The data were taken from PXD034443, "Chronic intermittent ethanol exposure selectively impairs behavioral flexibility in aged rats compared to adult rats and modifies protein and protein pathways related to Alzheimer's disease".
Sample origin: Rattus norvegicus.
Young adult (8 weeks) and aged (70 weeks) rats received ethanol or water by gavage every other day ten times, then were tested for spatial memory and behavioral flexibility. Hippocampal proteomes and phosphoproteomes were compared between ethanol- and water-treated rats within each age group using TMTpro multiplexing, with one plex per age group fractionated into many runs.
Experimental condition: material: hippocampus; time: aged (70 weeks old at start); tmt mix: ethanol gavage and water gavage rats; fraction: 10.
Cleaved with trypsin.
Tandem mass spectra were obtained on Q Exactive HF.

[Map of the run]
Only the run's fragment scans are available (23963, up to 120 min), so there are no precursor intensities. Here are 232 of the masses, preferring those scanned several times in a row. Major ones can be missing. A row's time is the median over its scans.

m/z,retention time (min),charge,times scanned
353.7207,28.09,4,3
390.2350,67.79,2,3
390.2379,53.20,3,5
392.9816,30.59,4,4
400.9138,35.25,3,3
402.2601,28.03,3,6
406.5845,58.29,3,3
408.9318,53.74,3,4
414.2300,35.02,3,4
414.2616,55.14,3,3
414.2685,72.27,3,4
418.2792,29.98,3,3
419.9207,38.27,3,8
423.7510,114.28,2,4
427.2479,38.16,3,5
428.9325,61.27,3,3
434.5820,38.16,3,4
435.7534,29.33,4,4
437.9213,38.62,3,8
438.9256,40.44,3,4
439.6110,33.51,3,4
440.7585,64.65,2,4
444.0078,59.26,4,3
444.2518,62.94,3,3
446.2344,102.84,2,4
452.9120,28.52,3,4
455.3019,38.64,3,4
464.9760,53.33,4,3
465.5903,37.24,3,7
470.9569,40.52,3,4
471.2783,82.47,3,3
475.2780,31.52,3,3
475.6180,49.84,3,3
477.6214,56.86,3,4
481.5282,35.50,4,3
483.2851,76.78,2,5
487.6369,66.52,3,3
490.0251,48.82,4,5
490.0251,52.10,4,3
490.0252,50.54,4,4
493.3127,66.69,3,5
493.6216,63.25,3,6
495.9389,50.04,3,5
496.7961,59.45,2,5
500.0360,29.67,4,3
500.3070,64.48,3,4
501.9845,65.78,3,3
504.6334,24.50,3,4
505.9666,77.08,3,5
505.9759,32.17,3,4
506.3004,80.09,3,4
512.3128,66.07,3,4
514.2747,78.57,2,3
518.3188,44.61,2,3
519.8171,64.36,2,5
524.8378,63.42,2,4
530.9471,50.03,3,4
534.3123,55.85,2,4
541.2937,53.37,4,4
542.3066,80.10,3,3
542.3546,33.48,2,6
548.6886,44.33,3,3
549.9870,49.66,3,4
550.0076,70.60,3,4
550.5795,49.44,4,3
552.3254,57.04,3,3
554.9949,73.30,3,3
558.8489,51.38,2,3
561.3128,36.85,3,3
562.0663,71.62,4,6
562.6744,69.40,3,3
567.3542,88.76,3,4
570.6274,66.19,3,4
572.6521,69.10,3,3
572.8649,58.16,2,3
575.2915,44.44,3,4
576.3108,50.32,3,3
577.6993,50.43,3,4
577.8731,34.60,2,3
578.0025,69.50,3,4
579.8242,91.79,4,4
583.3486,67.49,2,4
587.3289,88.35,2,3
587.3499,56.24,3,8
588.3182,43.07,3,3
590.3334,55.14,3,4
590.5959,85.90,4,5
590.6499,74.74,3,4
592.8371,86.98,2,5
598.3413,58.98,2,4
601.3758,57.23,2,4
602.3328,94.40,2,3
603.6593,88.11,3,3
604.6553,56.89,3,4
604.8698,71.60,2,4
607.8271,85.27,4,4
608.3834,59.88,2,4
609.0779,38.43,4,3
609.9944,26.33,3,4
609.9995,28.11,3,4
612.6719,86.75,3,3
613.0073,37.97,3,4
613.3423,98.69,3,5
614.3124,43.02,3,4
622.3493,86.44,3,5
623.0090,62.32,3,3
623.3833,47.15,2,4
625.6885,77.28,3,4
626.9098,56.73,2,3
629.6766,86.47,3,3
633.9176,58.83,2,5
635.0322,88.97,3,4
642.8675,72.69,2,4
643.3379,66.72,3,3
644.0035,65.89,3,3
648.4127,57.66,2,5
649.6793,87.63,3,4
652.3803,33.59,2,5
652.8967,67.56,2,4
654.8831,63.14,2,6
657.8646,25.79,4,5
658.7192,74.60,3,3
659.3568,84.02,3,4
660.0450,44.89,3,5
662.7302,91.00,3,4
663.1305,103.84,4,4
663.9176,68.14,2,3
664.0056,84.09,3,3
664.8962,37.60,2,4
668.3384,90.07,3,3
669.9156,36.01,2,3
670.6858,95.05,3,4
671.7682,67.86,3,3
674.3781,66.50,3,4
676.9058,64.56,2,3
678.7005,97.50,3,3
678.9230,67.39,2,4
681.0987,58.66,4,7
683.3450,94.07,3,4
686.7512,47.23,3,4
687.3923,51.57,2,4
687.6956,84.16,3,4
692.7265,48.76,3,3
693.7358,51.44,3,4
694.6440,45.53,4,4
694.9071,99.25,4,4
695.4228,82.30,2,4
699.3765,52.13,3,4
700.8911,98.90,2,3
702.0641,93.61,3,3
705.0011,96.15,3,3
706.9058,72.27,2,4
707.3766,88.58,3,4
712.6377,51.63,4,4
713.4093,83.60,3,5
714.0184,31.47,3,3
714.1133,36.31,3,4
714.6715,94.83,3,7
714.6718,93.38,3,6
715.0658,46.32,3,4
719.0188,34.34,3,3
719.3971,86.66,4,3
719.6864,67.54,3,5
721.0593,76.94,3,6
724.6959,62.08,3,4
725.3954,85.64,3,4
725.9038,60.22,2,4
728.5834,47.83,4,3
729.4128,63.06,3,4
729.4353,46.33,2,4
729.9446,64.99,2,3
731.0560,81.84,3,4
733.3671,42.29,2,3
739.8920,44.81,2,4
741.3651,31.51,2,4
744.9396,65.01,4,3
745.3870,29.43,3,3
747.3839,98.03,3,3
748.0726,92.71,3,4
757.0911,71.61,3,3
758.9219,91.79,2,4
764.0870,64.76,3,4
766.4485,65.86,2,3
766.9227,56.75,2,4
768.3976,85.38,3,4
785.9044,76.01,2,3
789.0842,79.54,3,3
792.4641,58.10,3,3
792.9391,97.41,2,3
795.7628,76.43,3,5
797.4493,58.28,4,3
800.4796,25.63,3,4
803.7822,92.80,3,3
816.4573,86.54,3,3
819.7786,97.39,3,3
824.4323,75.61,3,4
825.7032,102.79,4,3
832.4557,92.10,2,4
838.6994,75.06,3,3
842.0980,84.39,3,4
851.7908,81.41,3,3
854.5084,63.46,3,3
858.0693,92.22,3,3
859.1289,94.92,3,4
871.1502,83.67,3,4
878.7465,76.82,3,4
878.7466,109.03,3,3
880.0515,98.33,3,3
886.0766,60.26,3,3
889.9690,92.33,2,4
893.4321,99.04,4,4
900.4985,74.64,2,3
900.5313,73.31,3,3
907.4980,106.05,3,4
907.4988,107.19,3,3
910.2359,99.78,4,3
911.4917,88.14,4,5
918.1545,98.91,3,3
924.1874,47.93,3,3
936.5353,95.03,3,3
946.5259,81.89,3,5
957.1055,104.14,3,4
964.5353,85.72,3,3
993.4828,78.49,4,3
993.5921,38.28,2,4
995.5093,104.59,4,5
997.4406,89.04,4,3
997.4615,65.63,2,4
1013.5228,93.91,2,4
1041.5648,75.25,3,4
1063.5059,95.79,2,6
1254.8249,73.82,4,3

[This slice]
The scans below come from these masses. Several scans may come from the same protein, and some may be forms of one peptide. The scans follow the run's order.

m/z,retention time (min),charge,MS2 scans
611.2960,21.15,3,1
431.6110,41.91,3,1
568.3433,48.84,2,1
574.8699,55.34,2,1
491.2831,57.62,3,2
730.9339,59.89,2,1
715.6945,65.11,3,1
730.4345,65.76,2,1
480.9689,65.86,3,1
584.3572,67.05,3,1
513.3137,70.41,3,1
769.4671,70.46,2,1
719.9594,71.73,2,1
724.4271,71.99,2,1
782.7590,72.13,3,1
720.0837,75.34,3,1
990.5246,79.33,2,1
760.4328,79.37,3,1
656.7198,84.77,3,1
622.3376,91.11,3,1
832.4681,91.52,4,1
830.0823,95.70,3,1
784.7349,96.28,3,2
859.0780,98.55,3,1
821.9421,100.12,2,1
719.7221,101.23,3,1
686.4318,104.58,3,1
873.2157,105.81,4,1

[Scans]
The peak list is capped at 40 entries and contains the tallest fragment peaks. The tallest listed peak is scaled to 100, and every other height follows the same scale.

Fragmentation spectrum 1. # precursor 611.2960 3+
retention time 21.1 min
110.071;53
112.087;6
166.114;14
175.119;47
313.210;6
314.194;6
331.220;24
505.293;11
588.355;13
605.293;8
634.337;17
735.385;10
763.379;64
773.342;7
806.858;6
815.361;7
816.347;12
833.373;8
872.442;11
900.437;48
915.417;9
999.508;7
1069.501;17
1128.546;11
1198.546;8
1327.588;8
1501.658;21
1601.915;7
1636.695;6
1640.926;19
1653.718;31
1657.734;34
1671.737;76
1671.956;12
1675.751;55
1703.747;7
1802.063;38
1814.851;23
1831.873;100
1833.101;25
Best candidate: (+304.21)-AEEEHVEEEDRR
How sure: confident
Alternatives: -
Source protein: Erythrocyte membrane protein band 4.1-like 3 (Epb41l3, A6KF70)
Interpreted peaks:
1831.873: precursor
763.379: b4
110.071: immonium H
900.437: b5
175.119: y1
331.220: y2
1501.658: b10
634.337: b3
1069.501: y8
166.114: y2++
816.347: y6-NH3
1128.546: b7
872.442: a5
505.293: b2
735.385: a4
915.417: y7-NH3
1327.588: y10
605.293: precursor-H2O+++
833.373: y6
1198.546: y9
999.508: b6
815.361: y6-H2O
313.210: y2-H2O
112.087: immonium R-NH3
314.194: y2-NH3

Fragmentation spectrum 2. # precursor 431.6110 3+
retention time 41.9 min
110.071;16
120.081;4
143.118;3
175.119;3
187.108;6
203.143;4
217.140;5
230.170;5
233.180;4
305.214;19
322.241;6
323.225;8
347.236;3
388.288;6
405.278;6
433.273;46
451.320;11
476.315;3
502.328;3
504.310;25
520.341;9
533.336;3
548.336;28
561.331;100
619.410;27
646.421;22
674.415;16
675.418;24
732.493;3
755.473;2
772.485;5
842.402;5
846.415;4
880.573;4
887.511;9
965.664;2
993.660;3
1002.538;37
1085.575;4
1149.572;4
Best candidate: (+304.21)-QAGLVS(-18.01)K(+304.21)
How sure: probable
Alternatives: -
Source protein: Enoyl-CoA hydratase, mitochondrial (Echs1, P14604)
Interpreted peaks:
561.331: b3
433.273: b1
619.410: y3
504.310: b2
646.421: a4
305.214: cleaved tag
674.415: b4
451.320: y1
520.341: y2
405.278: a1
772.485: y5-NH3
533.336: a3
502.328: y2-H2O
476.315: a2
732.493: y4
755.473: b5-H2O

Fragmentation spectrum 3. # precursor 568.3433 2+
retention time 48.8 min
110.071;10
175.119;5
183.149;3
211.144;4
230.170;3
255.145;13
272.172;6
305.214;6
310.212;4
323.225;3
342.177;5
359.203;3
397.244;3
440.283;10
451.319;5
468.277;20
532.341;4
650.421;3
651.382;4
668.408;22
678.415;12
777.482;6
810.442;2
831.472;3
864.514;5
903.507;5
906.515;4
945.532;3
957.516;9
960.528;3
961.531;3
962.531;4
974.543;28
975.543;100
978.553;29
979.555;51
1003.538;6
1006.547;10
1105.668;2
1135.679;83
Best candidate: (+304.21)-YPIVSPR
How sure: confident
Alternatives: -
Source protein: Aggrecan core protein (Acan, P07897)
Interpreted peaks:
1135.679: precursor
668.408: y6
468.277: b1
255.145: y2-NH3
678.415: b3
440.283: a1
777.482: b4
305.214: cleaved tag
272.172: y2
175.119: y1
342.177: y3-NH3
864.514: b5
651.382: y6-NH3
310.212: int. PIV
397.244: int. PIVS
650.421: a3
359.203: y3

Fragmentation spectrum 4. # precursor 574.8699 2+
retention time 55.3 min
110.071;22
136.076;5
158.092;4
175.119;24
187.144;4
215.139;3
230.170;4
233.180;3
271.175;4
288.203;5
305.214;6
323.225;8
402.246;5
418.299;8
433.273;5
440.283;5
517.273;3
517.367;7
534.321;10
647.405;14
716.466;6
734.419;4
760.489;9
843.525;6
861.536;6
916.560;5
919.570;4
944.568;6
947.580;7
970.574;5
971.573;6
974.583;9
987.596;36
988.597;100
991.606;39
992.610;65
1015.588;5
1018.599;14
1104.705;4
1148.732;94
Best candidate: (+304.21)-QTIITLR
How sure: confident
Alternatives: -
Source protein: IQ motif containing GTPase activating protein 2 (Iqgap2, A0A8I6AM38)
Interpreted peaks:
1148.732: precursor
175.119: y1
647.405: b3
534.321: b2
760.489: b4
843.525: b5-H2O
716.466: y6
305.214: cleaved tag
861.536: b5
433.273: b1
288.203: y2
158.092: y1-NH3
271.175: y2-NH3

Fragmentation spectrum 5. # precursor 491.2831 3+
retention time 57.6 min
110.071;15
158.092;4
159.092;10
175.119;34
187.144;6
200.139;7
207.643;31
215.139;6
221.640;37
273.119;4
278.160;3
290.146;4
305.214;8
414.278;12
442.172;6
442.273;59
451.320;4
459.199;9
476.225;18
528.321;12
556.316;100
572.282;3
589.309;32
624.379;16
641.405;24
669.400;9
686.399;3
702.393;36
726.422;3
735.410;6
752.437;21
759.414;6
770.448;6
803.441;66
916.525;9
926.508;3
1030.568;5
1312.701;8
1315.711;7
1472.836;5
Best candidate: (+304.21)-HNITLLWDR
How sure: confident
Alternatives: -
Source protein: Mitochondrial disaggregase (Clpb, Q9WTT2)
Interpreted peaks:
556.316: b2
803.441: y6
442.273: b1
221.640: b1++
702.393: y5
175.119: y1
589.309: y4
641.405: a3
752.437: b4-H2O
476.225: y3
110.071: immonium H
414.278: a1
528.321: a2
159.092: immonium W
916.525: y7
459.199: y3-NH3
669.400: b3
305.214: cleaved tag
187.144: int. IT-CO
770.448: b4
215.139: int. IT
1030.568: y8
273.119: y2-NH3
290.146: y2
158.092: y1-NH3
572.282: y4-NH3

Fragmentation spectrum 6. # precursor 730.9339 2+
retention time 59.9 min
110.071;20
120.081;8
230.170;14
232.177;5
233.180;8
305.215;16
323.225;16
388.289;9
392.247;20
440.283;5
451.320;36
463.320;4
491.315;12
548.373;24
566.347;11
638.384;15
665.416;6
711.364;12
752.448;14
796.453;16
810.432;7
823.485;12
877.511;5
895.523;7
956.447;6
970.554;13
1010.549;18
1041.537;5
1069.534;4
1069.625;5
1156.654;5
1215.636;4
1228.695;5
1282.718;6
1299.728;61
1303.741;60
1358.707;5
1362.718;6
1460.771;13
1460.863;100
Best candidate: (+304.21)-SVFASVDK(+304.21)
How sure: confident
Alternatives: -
Source protein: C-type lectin domain containing 16A (Clec16a, A0A8I5ZW56)
Interpreted peaks:
1460.863: precursor
451.320: y1
392.247: b1
1010.549: b7
305.215: cleaved tag
796.453: b5
638.384: b3
752.448: y4
970.554: y6
823.485: y5
491.315: b2
566.347: y2
120.081: immonium F
895.523: b6
665.416: y3
877.511: b6-H2O
1069.625: y7
463.320: a2

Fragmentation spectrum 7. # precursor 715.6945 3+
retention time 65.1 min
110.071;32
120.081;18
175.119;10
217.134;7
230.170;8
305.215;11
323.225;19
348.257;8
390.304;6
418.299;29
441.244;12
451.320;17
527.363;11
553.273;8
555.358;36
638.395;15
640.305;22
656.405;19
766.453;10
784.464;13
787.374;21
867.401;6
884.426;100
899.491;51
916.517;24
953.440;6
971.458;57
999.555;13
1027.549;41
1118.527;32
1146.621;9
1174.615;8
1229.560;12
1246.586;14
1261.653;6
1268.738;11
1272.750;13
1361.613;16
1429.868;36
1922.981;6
Best candidate: (+304.21)-LHTQDQFSPFSFSSGR
How sure: confident
Alternatives: -
Source protein: Methylcrotonoyl-CoA carboxylase subunit alpha, mitochondrial (Mccc1, Q5I0C3)
Interpreted peaks:
884.426: y8
971.458: y9
899.491: b5
1027.549: b6
555.358: b2
1118.527: y10
110.071: immonium H
418.299: b1
640.305: y6
787.374: y7
656.405: b3
120.081: immonium F
1361.613: y12
638.395: b3-H2O
1246.586: y11
784.464: b4
999.555: a6
1229.560: y11-NH3
441.244: b5-H2O++
305.215: cleaved tag
527.363: a2
175.119: y1
766.453: b4-H2O
1146.621: a7
1174.615: b7
553.273: y5
390.304: a1
867.401: y8-NH3
1261.653: b8
953.440: y9-H2O

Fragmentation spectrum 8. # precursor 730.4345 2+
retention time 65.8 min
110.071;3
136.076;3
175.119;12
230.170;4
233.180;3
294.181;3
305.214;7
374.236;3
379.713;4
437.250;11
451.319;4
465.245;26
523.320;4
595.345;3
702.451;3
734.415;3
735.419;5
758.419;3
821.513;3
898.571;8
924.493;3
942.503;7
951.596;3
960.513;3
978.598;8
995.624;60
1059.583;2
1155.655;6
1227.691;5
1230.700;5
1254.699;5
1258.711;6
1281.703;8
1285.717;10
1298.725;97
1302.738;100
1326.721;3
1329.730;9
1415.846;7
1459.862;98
Best candidate: (+304.21)-C(+57.02)PPVTTVLIR
How sure: confident
Alternatives: -
Source protein: Amyloid-beta A4 precursor protein-binding family A member 1 (Apba1, O35430)
Interpreted peaks:
1459.862: precursor
995.624: y9
465.245: b1
175.119: y1
437.250: a1
978.598: y9-NH3
898.571: y8
942.503: b6-H2O
305.214: cleaved tag
758.419: b4
595.345: int. PPVTTV
702.451: y6
960.513: b6
294.181: int. PPV
1059.583: b7

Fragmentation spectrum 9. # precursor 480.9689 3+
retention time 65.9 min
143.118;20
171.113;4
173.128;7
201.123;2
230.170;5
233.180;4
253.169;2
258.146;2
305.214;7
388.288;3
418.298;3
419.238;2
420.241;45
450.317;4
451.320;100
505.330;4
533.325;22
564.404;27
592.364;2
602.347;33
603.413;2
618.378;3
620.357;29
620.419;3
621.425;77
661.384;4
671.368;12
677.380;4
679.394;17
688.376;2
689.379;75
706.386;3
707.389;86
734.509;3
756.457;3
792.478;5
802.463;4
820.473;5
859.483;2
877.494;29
Best candidate: (+304.21)-DISSIGLK(+304.21)
How sure: confident
Alternatives: -
Source protein: Cullin-associated NEDD8-dissociated protein 1 (Cand1, P97536)
Interpreted peaks:
451.320: y1
707.389: b4
621.425: y3
689.379: b4-H2O
420.241: b1
602.347: b3-H2O
877.494: b6
620.357: b3
564.404: y2
533.325: b2
143.118: int. IG-CO
679.394: a4
173.128: int. IS-CO
305.214: cleaved tag
820.473: b5
792.478: a5
802.463: b5-H2O
171.113: int. IG
505.330: a2
734.509: y4
201.123: int. IS
603.413: y3-H2O
592.364: a3
859.483: b6-H2O
258.146: int. SIG

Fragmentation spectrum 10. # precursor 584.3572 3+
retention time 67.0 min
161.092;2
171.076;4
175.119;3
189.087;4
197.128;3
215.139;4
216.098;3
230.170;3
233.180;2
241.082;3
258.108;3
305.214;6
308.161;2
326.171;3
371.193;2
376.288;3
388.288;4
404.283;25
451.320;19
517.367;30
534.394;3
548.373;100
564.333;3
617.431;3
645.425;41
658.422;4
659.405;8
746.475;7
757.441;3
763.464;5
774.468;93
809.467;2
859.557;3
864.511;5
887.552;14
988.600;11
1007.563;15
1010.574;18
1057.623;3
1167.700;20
Best candidate: (+304.21)-VLQEITSQPK(+304.21)
How sure: confident
Alternatives: -
Source protein: Cullin-associated NEDD8-dissociated protein 1 (Cand1, P97536)
Interpreted peaks:
548.373: y2
774.468: b4
645.425: b3
517.367: b2
404.283: b1
451.320: y1
887.552: b5
988.600: b6
659.405: y3-NH3
746.475: a4
305.214: cleaved tag
763.464: y4
864.511: y5
658.422: y3-H2O
171.076: int. TS-H2O
215.139: int. IT
189.087: int. TS
216.098: int. SQ
1057.623: b7-H2O
376.288: a1
617.431: a3
258.108: int. QE
757.441: b4-NH3
859.557: a5
197.128: int. IT-H2O
161.092: int. TS-CO
371.193: int. LQE

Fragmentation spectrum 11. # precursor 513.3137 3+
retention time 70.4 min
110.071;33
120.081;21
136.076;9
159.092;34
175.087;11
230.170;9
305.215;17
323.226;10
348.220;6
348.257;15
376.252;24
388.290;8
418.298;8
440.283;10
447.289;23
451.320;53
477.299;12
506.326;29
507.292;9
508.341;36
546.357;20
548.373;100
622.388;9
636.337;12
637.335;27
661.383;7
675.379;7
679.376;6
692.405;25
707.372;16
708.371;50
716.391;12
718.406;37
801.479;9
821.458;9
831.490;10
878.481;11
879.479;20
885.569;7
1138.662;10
Best candidate: (+304.21)-AMEAIGLPK(+304.21)
How sure: confident
Alternatives: -
Source protein: IQ motif containing GTPase activating protein 2 (Iqgap2, A0A8I6AM38)
Interpreted peaks:
548.373: y2
451.320: y1
376.252: b1
305.215: cleaved tag
707.372: b4
348.257: a1
636.337: b3
507.292: b2
885.569: y6-NH3
679.376: a4

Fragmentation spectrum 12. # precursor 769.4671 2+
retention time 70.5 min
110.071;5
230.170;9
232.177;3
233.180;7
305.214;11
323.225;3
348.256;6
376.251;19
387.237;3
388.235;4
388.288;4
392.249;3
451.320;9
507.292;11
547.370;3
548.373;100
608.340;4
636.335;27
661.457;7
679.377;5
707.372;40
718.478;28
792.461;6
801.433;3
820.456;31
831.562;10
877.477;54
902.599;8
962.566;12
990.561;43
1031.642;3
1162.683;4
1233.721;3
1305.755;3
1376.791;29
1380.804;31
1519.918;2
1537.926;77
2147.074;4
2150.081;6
Same neutral mass as scan 11, at another charge and at about the same time. Recurring here: scan 11's b1, b2, b3, b4, y1 and y2.
Best candidate: (+304.21)-AMEAIGLPK(+304.21)
How sure: confident
Alternatives: -
Source protein: IQ motif containing GTPase activating protein 2 (Iqgap2, A0A8I6AM38)
Interpreted peaks:
548.373: y2
1537.926: precursor
877.477: b6
990.561: b7
707.372: b4
820.456: b5
718.478: y4
636.335: b3
376.251: b1
962.566: a7
507.292: b2
305.214: cleaved tag
831.562: y5
451.320: y1
902.599: y6
661.457: y3
348.256: a1
792.461: a5
679.377: a4
1162.683: y8
608.340: a3
1031.642: y7

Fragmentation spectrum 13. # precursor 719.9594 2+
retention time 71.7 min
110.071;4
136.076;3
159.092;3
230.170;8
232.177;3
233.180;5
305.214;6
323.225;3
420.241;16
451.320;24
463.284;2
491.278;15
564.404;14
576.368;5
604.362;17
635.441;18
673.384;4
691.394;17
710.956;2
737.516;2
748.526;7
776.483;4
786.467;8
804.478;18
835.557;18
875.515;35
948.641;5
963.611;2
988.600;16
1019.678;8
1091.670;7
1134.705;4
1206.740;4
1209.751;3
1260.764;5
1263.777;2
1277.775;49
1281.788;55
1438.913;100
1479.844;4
Best candidate: (+304.21)-DAISLAIK(+304.21)
How sure: confident
Alternatives: -
Source protein: Amyloid-beta A4 precursor protein-binding family A member 1 (Apba1, O35430)
Interpreted peaks:
1438.913: precursor
875.515: b6
451.320: y1
635.441: y3
804.478: b5
835.557: y5
604.362: b3
691.394: b4
420.241: b1
988.600: b7
491.278: b2
564.404: y2
1019.678: y7
786.467: b5-H2O
748.526: y4
305.214: cleaved tag
576.368: a3
948.641: y6
776.483: a5
673.384: b4-H2O
463.284: a2
710.956: precursor-H2O++

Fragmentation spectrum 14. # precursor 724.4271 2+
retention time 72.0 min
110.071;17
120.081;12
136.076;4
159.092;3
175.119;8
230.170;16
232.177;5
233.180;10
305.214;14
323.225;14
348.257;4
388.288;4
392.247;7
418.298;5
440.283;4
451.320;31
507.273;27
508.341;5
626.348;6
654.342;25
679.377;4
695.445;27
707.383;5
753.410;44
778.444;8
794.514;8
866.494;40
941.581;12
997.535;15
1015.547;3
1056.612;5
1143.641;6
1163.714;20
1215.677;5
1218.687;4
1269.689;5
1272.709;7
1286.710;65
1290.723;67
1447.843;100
Best candidate: (+304.21)-SDFVLMK(+304.21)
How sure: confident
Alternatives: -
Source protein: Sortilin-related VPS10 domain containing receptor 2 (Sorcs2, D3ZW09)
Interpreted peaks:
1447.843: precursor
753.410: b4
866.494: b5
451.320: y1
507.273: b2
695.445: y3
654.342: b3
997.535: b6
305.214: cleaved tag
120.081: immonium F
941.581: y5
794.514: y4
392.247: b1
626.348: a3
1056.612: y6

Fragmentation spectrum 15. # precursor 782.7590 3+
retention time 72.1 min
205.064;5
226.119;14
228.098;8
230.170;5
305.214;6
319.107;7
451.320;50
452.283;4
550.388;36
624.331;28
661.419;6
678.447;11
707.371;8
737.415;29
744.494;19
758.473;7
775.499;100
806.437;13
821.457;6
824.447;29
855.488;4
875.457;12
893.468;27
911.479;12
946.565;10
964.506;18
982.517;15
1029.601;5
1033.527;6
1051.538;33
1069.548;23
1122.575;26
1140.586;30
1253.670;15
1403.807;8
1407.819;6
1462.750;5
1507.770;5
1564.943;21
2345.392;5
Best candidate: (+304.21)-FGDLSSASAIM(+15.99)GNPQVK(+304.21)
How sure: confident
Alternatives: -
Source protein: Hemoglobin subunit beta-2 (P11517) (or a close relative)
Interpreted peaks:
775.499: y4
451.320: y1
550.388: y2
1051.538: b8-H2O
1140.586: b9
737.415: b4
824.447: b5
624.331: b3
893.468: b6-H2O
1122.575: b9-H2O
1069.548: b8
964.506: b7-H2O
982.517: b7
1253.670: b10
226.119: int. PQ
806.437: b5-H2O
911.479: b6
678.447: y3
946.565: y6
319.107: int. M(+15.99)GN
758.473: y4-NH3
305.214: cleaved tag
661.419: y3-NH3
1507.770: b13-CH4SO
1029.601: y7-CH4SO
205.064: int. M(+15.99)G
452.283: b1

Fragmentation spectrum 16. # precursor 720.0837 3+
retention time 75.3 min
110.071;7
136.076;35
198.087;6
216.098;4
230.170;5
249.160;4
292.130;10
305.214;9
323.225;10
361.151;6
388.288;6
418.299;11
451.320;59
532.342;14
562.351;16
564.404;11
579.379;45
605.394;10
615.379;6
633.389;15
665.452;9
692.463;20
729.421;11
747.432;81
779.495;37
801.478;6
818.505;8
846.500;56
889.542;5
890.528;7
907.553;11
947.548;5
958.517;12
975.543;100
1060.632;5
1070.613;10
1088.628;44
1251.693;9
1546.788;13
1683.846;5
Best candidate: (+304.21)-LNTNVELYQSLQK(+304.21)
How sure: confident
Alternatives: -
Source protein: Mitochondrial intermediate peptidase (Mipep, Q01992)
Interpreted peaks:
975.543: b6
747.432: b4
451.320: y1
846.500: b5
579.379: y2
1088.628: b7
779.495: y4
136.076: immonium Y
692.463: y3
562.351: y2-NH3
633.389: b3
532.342: b2
958.517: b6-NH3
729.421: b4-H2O
418.299: b1
907.553: y5
1070.613: y6
605.394: a3
292.130: int. YQ
1251.693: b8
305.214: cleaved tag
818.505: a5
890.528: y5-NH3
615.379: b3-H2O
198.087: int. NT-H2O
889.542: y5-H2O
947.548: a6
1060.632: a7
216.098: int. NT

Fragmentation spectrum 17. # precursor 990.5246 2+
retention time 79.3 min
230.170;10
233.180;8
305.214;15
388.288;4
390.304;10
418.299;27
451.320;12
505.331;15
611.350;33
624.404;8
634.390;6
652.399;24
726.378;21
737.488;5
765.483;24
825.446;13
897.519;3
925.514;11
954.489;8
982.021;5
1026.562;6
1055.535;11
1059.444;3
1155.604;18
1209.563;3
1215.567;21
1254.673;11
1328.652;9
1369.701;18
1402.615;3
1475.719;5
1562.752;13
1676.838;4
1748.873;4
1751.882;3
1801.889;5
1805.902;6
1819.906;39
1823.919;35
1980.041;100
Best candidate: (+304.21)-LSFIC(+57.02)TEVDC(+57.02)K(+304.21)
How sure: confident
Alternatives: -
Source protein: FERM domain containing kindlin 2 (Fermt2, A0A8I6G699)
Interpreted peaks:
1980.041: precursor
611.350: y2
418.299: b1
765.483: b4
652.399: b3
1215.567: y7
726.378: y3
1369.701: b9
1155.604: b7
505.331: b2
305.214: cleaved tag
1562.752: y10
825.446: y4
451.320: y1
1055.535: y6
925.514: b5
1254.673: b8
390.304: a1
1328.652: y8
954.489: y5
624.404: a3
1026.562: b6
634.390: b3-H2O
737.488: a4
1475.719: y9
897.519: a5

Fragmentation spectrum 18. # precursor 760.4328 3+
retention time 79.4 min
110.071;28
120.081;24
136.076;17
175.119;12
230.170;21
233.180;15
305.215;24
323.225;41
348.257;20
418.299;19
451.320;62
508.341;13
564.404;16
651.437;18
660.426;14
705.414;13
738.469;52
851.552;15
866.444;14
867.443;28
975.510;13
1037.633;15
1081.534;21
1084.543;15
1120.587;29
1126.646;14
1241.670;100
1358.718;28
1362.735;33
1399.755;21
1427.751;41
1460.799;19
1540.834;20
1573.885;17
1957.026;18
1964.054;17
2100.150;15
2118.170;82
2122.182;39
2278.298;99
Best candidate: (+304.21)-K(+304.21)EMEDWISSLK(+304.21) as its M+1 isotope
How sure: probable
Alternatives: -
Source protein: Diacylglycerol kinase (Dgkh, A0A8I5ZJG9)
Interpreted peaks:
1241.670: b5
2278.298: precursor
451.320: y1
738.469: y4
1427.751: b6
305.215: cleaved tag
1399.755: a6
1540.834: b7
651.437: y3
564.404: y2
851.552: y5
1037.633: y6
1126.646: b4

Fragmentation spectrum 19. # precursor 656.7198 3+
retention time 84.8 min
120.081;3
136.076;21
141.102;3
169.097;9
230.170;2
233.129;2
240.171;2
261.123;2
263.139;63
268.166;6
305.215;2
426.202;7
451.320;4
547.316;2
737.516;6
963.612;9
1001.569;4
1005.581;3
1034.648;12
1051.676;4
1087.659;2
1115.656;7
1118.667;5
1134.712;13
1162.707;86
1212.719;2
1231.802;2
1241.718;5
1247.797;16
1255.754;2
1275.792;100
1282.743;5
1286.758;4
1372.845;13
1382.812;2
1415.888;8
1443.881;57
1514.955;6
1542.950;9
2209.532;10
Best candidate: (+304.21)-K(+304.21)PEAQLPAVYPF
How sure: confident
Alternatives: -
Source protein: IQ motif containing GTPase activating protein 2 (Iqgap2, A0A8I6AM38)
Interpreted peaks:
1275.792: b6
1162.707: b5
263.139: y2
1443.881: b8
136.076: immonium Y
1247.797: a6
1134.712: a5
1372.845: b7
1034.648: b4
169.097: int. PA
963.612: b3
1542.950: b9
1415.888: a8
426.202: y3
268.166: int. PAV
737.516: b1
1514.955: a9
120.081: immonium F
141.102: int. PA-CO
261.123: int. YP
233.129: int. YP-CO
305.215: cleaved tag

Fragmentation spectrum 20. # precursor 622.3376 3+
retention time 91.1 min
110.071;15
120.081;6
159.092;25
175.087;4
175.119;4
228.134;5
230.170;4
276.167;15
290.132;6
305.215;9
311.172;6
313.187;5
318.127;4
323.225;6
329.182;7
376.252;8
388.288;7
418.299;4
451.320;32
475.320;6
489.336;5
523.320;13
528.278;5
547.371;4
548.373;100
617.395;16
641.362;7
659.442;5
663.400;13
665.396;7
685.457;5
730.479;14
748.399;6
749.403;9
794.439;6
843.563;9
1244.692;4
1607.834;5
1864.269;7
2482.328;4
Best candidate: INTLQAIWMMDPK(+304.21)
How sure: confident
Alternatives: -
Source protein: Heat shock protein 75 kDa, mitochondrial (Trap1, Q5XHZ0)
Interpreted peaks:
548.373: y2
451.320: y1
159.092: immonium W
663.400: y3
305.215: cleaved tag
641.362: b6
329.182: b3
794.439: y4
290.132: int. WM-CO
311.172: b3-H2O
313.187: int. LQA
228.134: b2
318.127: int. WM

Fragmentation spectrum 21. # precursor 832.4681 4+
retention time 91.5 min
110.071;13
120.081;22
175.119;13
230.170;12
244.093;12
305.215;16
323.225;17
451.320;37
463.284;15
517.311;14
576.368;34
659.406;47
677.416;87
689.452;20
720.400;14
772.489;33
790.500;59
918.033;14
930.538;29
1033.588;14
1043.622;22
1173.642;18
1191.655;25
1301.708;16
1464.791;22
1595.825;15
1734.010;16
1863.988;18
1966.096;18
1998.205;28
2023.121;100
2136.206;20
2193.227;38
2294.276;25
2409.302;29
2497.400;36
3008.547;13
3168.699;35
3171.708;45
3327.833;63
Best candidate: (+304.21)-GTITIQDTGIGMTK(+304.21)EELVSNLGTIAR
How sure: confident
Alternatives: -
Source protein: Heat shock protein 75 kDa, mitochondrial (Trap1, Q5XHZ0)
Interpreted peaks:
2023.121: y16
677.416: b4
790.500: b5
659.406: b4-H2O
2193.227: y18
576.368: b3
772.489: b5-H2O
2409.302: y20
930.538: y9
2294.276: y19
1191.655: b9
1043.622: y10
2136.206: y17
1173.642: b9-H2O
1966.096: y15
305.215: cleaved tag
1734.010: y13
1301.708: y12
463.284: b2
517.311: y5
918.033: y14++
1033.588: b7
175.119: y1
244.093: int. QD

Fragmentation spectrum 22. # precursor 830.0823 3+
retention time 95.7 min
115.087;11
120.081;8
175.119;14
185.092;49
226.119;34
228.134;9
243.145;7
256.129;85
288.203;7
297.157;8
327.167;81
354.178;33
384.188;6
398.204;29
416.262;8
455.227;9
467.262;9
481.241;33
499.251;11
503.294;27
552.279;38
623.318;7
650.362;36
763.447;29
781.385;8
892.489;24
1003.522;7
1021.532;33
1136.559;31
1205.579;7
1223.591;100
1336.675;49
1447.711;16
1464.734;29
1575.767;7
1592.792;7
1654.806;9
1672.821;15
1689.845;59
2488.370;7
Best candidate: (+42.01)-AAAAATAASAPQQLSDEELFSQLR
How sure: confident
Alternatives: -
Source protein: Inner nuclear membrane protein Man1 (Lemd3, A0A8I6GK62)
Interpreted peaks:
1223.591: y10
256.129: b3
327.167: b4
1689.845: y14
185.092: b2
1336.675: y11
552.279: b7-H2O
650.362: y5
226.119: int. PQ
481.241: b6-H2O
354.178: int. PQQ
1021.532: y8
1136.559: y9
398.204: b5
1464.734: y12
763.447: y6
503.294: y4
892.489: y7
1447.711: y12-NH3
1672.821: y14-NH3
175.119: y1
499.251: b6
467.262: int. PQQL
228.134: a3
781.385: b10-H2O
120.081: immonium F
297.157: int. APQ
416.262: y3
288.203: y2
1205.579: y10-H2O
1575.767: y13-NH3
623.318: b8-H2O
1592.792: y13
1003.522: y8-H2O
243.145: y4-H2O++
384.188: int. SAPQ

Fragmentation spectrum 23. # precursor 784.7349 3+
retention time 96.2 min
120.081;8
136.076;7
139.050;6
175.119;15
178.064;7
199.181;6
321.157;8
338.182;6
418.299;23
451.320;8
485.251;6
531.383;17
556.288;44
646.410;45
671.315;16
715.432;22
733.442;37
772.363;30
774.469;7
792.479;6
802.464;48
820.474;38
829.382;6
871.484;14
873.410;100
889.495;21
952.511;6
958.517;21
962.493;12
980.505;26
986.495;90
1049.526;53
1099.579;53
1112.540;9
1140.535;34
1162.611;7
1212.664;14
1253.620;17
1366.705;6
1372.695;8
Best candidate: (+304.21)-ILDSSC(+57.02)C(+57.02)LLITTDAFYR
How sure: confident
Alternatives: -
Source protein: Propionate--CoA ligase (Acss2, A0A8I6GJ11)
Interpreted peaks:
873.410: y7
986.495: y8
1099.579: y9
802.464: b5-H2O
646.410: b3
556.288: y4
820.474: b5
733.442: b4
1140.535: b7
772.363: y6
980.505: b6
418.299: b1
715.432: b4-H2O
1253.620: b8
531.383: b2
671.315: y5
175.119: y1
1212.664: y10
962.493: b6-H2O
1112.540: a7
120.081: immonium F
1372.695: y11
321.157: y2-NH3
136.076: immonium Y
1366.705: b9
952.511: a6
792.479: a5
338.182: y2
485.251: y3

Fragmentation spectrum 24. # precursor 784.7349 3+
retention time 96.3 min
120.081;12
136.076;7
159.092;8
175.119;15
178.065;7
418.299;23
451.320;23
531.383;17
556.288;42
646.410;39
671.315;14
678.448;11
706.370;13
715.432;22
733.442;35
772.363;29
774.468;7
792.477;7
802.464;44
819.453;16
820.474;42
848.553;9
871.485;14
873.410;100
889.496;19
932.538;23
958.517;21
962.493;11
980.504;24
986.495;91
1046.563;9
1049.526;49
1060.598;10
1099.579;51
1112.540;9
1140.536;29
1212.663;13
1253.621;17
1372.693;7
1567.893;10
Same precursor as scan 23 and at about the same time. Recurring here: that scan's y4, y5, y6, y7, y8, y9, y10 and y11.
Best candidate: (+304.21)-ILDSSC(+57.02)C(+57.02)LLITTDAFYR
How sure: confident
Alternatives: -
Source protein: Propionate--CoA ligase (Acss2, A0A8I6GJ11)
Interpreted peaks:
873.410: y7
986.495: y8
1099.579: y9
802.464: b5-H2O
820.474: b5
556.288: y4
646.410: b3
733.442: b4
1140.536: b7
772.363: y6
980.504: b6
418.299: b1
715.432: b4-H2O
1253.621: b8
531.383: b2
175.119: y1
671.315: y5
1212.663: y10
120.081: immonium F
962.493: b6-H2O
1112.540: a7
136.076: immonium Y
1372.693: y11
792.477: a5

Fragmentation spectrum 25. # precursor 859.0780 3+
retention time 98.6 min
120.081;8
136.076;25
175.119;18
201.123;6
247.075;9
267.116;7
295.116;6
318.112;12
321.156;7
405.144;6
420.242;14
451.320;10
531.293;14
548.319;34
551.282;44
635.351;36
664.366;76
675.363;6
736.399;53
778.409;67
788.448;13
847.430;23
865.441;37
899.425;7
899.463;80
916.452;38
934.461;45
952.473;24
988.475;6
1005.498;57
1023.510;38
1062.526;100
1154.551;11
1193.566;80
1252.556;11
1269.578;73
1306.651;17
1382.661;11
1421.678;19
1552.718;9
Best candidate: (+304.21)-DMLNSSAMDIMYYTSPLYR
How sure: confident
Alternatives: -
Source protein: DDHD domain containing 1 (Ddhd1, A0A8I5ZSB2)
Interpreted peaks:
1062.526: y8
899.463: y7
1193.566: y9
664.366: b3
1269.578: b9
778.409: b4
1005.498: b7-H2O
736.399: y6
934.461: b6-H2O
551.282: b2
1023.510: b7
865.441: b5
635.351: y5
548.319: y4
136.076: immonium Y
952.473: b6
847.430: b5-H2O
1421.678: y11
175.119: y1
1306.651: y10
420.242: b1
531.293: y4-NH3
318.112: int. AMD
1382.661: b10
1252.556: b9-NH3
1154.551: b8
1552.718: y12
247.075: int. MD
321.156: y2-NH3
405.144: int. SAMD

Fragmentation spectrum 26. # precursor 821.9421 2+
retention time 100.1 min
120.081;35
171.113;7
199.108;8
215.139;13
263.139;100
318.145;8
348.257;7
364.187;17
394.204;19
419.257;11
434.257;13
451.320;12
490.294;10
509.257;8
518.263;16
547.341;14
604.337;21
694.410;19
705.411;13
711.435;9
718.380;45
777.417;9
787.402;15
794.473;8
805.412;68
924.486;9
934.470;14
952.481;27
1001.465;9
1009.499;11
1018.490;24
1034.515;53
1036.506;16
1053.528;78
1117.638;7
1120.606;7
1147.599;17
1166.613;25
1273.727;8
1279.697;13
Best candidate: (+304.21)-NANNSFTIITPF
How sure: confident
Alternatives: -
Source protein: Diacylglycerol kinase (Dgkh, A0A8I5ZJG9)
Interpreted peaks:
263.139: y2
1053.528: b7
805.412: b5
718.380: b4
120.081: immonium F
952.481: b6
1166.613: b8
604.337: b3
364.187: y3
1036.506: b7-NH3
787.402: b5-H2O
934.470: b6-H2O
1279.697: b9
215.139: int. TI
419.257: b1
490.294: b2
924.486: a6
777.417: a5
199.108: int. TP
171.113: int. TP-CO

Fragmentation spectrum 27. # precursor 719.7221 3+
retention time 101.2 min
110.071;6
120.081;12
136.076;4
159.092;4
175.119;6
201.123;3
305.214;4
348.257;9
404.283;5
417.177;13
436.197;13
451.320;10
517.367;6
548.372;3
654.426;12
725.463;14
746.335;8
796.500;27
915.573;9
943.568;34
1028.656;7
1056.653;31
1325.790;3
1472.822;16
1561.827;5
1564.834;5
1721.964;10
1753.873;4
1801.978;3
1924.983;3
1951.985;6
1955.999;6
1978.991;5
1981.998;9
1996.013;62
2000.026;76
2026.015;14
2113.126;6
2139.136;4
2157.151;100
Best candidate: unknown

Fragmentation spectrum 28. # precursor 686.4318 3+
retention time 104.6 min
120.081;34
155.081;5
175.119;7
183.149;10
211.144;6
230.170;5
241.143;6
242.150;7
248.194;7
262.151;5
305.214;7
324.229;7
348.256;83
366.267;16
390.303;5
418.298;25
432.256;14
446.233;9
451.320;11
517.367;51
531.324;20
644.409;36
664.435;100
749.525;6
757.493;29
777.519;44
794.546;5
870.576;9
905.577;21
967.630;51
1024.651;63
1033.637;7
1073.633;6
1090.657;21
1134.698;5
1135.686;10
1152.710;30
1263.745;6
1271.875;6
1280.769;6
Best candidate: (+304.21)-LVFLQQGPLLLVAVSR
How sure: confident
Alternatives: -
Source protein: Vacuolar fusion protein MON1 homolog (Mon1b, A0A8I6G3S1)
Interpreted peaks:
664.435: b3
1024.651: y10
967.630: y9
517.367: b2
777.519: b4
644.409: y6
120.081: immonium F
1152.710: y11
757.493: y7
418.298: b1
905.577: b5
1090.657: b7
531.324: y5
432.256: y4
183.149: int. PL-CO
1135.686: y11-NH3
870.576: y8
175.119: y1
305.214: cleaved tag
1033.637: b6
324.229: int. PLL
242.150: int. LQ
211.144: int. PL
1073.633: b7-NH3
1263.745: y12-NH3
1280.769: y12
749.525: a4
262.151: y2
390.303: a1
155.081: int. GP
1134.698: y11-H2O

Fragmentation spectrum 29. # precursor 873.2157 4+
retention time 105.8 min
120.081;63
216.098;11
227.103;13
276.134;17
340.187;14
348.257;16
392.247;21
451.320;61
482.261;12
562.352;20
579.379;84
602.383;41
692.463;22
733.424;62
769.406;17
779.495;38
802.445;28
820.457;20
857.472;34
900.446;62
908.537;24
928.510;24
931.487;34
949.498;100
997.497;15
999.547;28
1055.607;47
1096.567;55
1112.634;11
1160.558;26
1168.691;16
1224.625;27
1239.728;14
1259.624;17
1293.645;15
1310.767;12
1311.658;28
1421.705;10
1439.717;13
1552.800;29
Best candidate: (+304.21)-SPLMSEFQSQISSNPELAAIFESIQK(+304.21)
How sure: confident
Alternatives: -
Source protein: Cullin-associated NEDD8-dissociated protein 1 (Cand1, P97536)
Interpreted peaks:
949.498: b6
579.379: y2
120.081: immonium F
733.424: b4
451.320: y1
1096.567: b7
1055.607: y6
602.383: b3
779.495: y4
931.487: b6-H2O
1552.800: b11
802.445: b5-H2O
1311.658: b9
1224.625: b8
908.537: y5
692.463: y3
392.247: b1
562.352: y2-NH3
820.457: b5
276.134: int. FQ
1168.691: y7
1293.645: b9-H2O
1239.728: y8
340.187: int. PEL
1439.717: b10
227.103: int. PE
482.261: int. PELAA
1310.767: y9
216.098: int. QS
1421.705: b10-H2O

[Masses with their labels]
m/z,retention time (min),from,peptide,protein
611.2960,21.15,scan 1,(+304.21)-AEEEHVEEEDRR,Epb41l3
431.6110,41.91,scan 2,(+304.21)-QAGLVS(-18.01)K(+304.21),Echs1
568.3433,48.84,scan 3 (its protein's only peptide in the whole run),(+304.21)-YPIVSPR,Acan (rests on one peptide)
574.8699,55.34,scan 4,(+304.21)-QTIITLR,Iqgap2
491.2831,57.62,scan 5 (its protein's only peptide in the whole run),(+304.21)-HNITLLWDR,Clpb (rests on one peptide)
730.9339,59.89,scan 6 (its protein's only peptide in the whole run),(+304.21)-SVFASVDK(+304.21),Clec16a (rests on one peptide)
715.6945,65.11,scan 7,(+304.21)-LHTQDQFSPFSFSSGR,Mccc1
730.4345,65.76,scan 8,(+304.21)-C(+57.02)PPVTTVLIR,Apba1
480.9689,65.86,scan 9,(+304.21)-DISSIGLK(+304.21),Cand1
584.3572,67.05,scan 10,(+304.21)-VLQEITSQPK(+304.21),Cand1
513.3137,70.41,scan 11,(+304.21)-AMEAIGLPK(+304.21),Iqgap2
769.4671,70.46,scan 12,(+304.21)-AMEAIGLPK(+304.21),Iqgap2
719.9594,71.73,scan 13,(+304.21)-DAISLAIK(+304.21),Apba1
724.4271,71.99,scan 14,(+304.21)-SDFVLMK(+304.21),Sorcs2
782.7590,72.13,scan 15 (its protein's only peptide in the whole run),(+304.21)-FGDLSSASAIM(+15.99)GNPQVK(+304.21),Hemoglobin subunit beta-2 (P11517) (or a close relative) (rests on one peptide)
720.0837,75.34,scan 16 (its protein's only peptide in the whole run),(+304.21)-LNTNVELYQSLQK(+304.21),Mipep (rests on one peptide)
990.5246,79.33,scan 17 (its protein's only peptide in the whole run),(+304.21)-LSFIC(+57.02)TEVDC(+57.02)K(+304.21),Fermt2 (rests on one peptide)
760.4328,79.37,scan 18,(+304.21)-K(+304.21)EMEDWISSLK(+304.21) as its M+1 isotope,Dgkh
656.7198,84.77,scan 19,(+304.21)-K(+304.21)PEAQLPAVYPF,Iqgap2
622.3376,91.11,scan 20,INTLQAIWMMDPK(+304.21),Trap1
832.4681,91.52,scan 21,(+304.21)-GTITIQDTGIGMTK(+304.21)EELVSNLGTIAR,Trap1
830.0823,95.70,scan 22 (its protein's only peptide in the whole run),(+42.01)-AAAAATAASAPQQLSDEELFSQLR,Lemd3 (rests on one peptide)
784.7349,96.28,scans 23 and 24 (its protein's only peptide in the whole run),(+304.21)-ILDSSC(+57.02)C(+57.02)LLITTDAFYR,Acss2 (rests on one peptide)
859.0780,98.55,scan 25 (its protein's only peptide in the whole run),(+304.21)-DMLNSSAMDIMYYTSPLYR,Ddhd1 (rests on one peptide)
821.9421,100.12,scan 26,(+304.21)-NANNSFTIITPF,Dgkh
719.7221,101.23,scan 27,no label,-
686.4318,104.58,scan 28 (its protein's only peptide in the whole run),(+304.21)-LVFLQQGPLLLVAVSR,Mon1b (rests on one peptide)
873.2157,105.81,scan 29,(+304.21)-SPLMSEFQSQISSNPELAAIFESIQK(+304.21),Cand1

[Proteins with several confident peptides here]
- Scans 4, 11, 12 and 19: 3 peptides of IQ motif containing GTPase activating protein 2 (Iqgap2, A0A8I6AM38). These scans cover residues 119-127, 232-238 and 328-339 of its 1575 residues.
- Scans 8 and 13: 2 peptides of Amyloid-beta A4 precursor protein-binding family A member 1 (Apba1, O35430). These scans cover residues 346-353 and 744-753 of its 839 residues.
- Scans 9, 10 and 29: 3 peptides of Cullin-associated NEDD8-dissociated protein 1 (Cand1, P97536). These scans cover residues 104-111, 895-904 and 1192-1217 of its 1230 residues.
- Scans 18 and 26: 2 peptides of Diacylglycerol kinase (Dgkh, A0A8I5ZJG9). These scans cover residues 313-324 and 335-345 of its 1349 residues.
- Scans 20 and 21: 2 peptides of Heat shock protein 75 kDa, mitochondrial (Trap1, Q5XHZ0). These scans cover residues 154-179 and 294-306 of its 706 residues.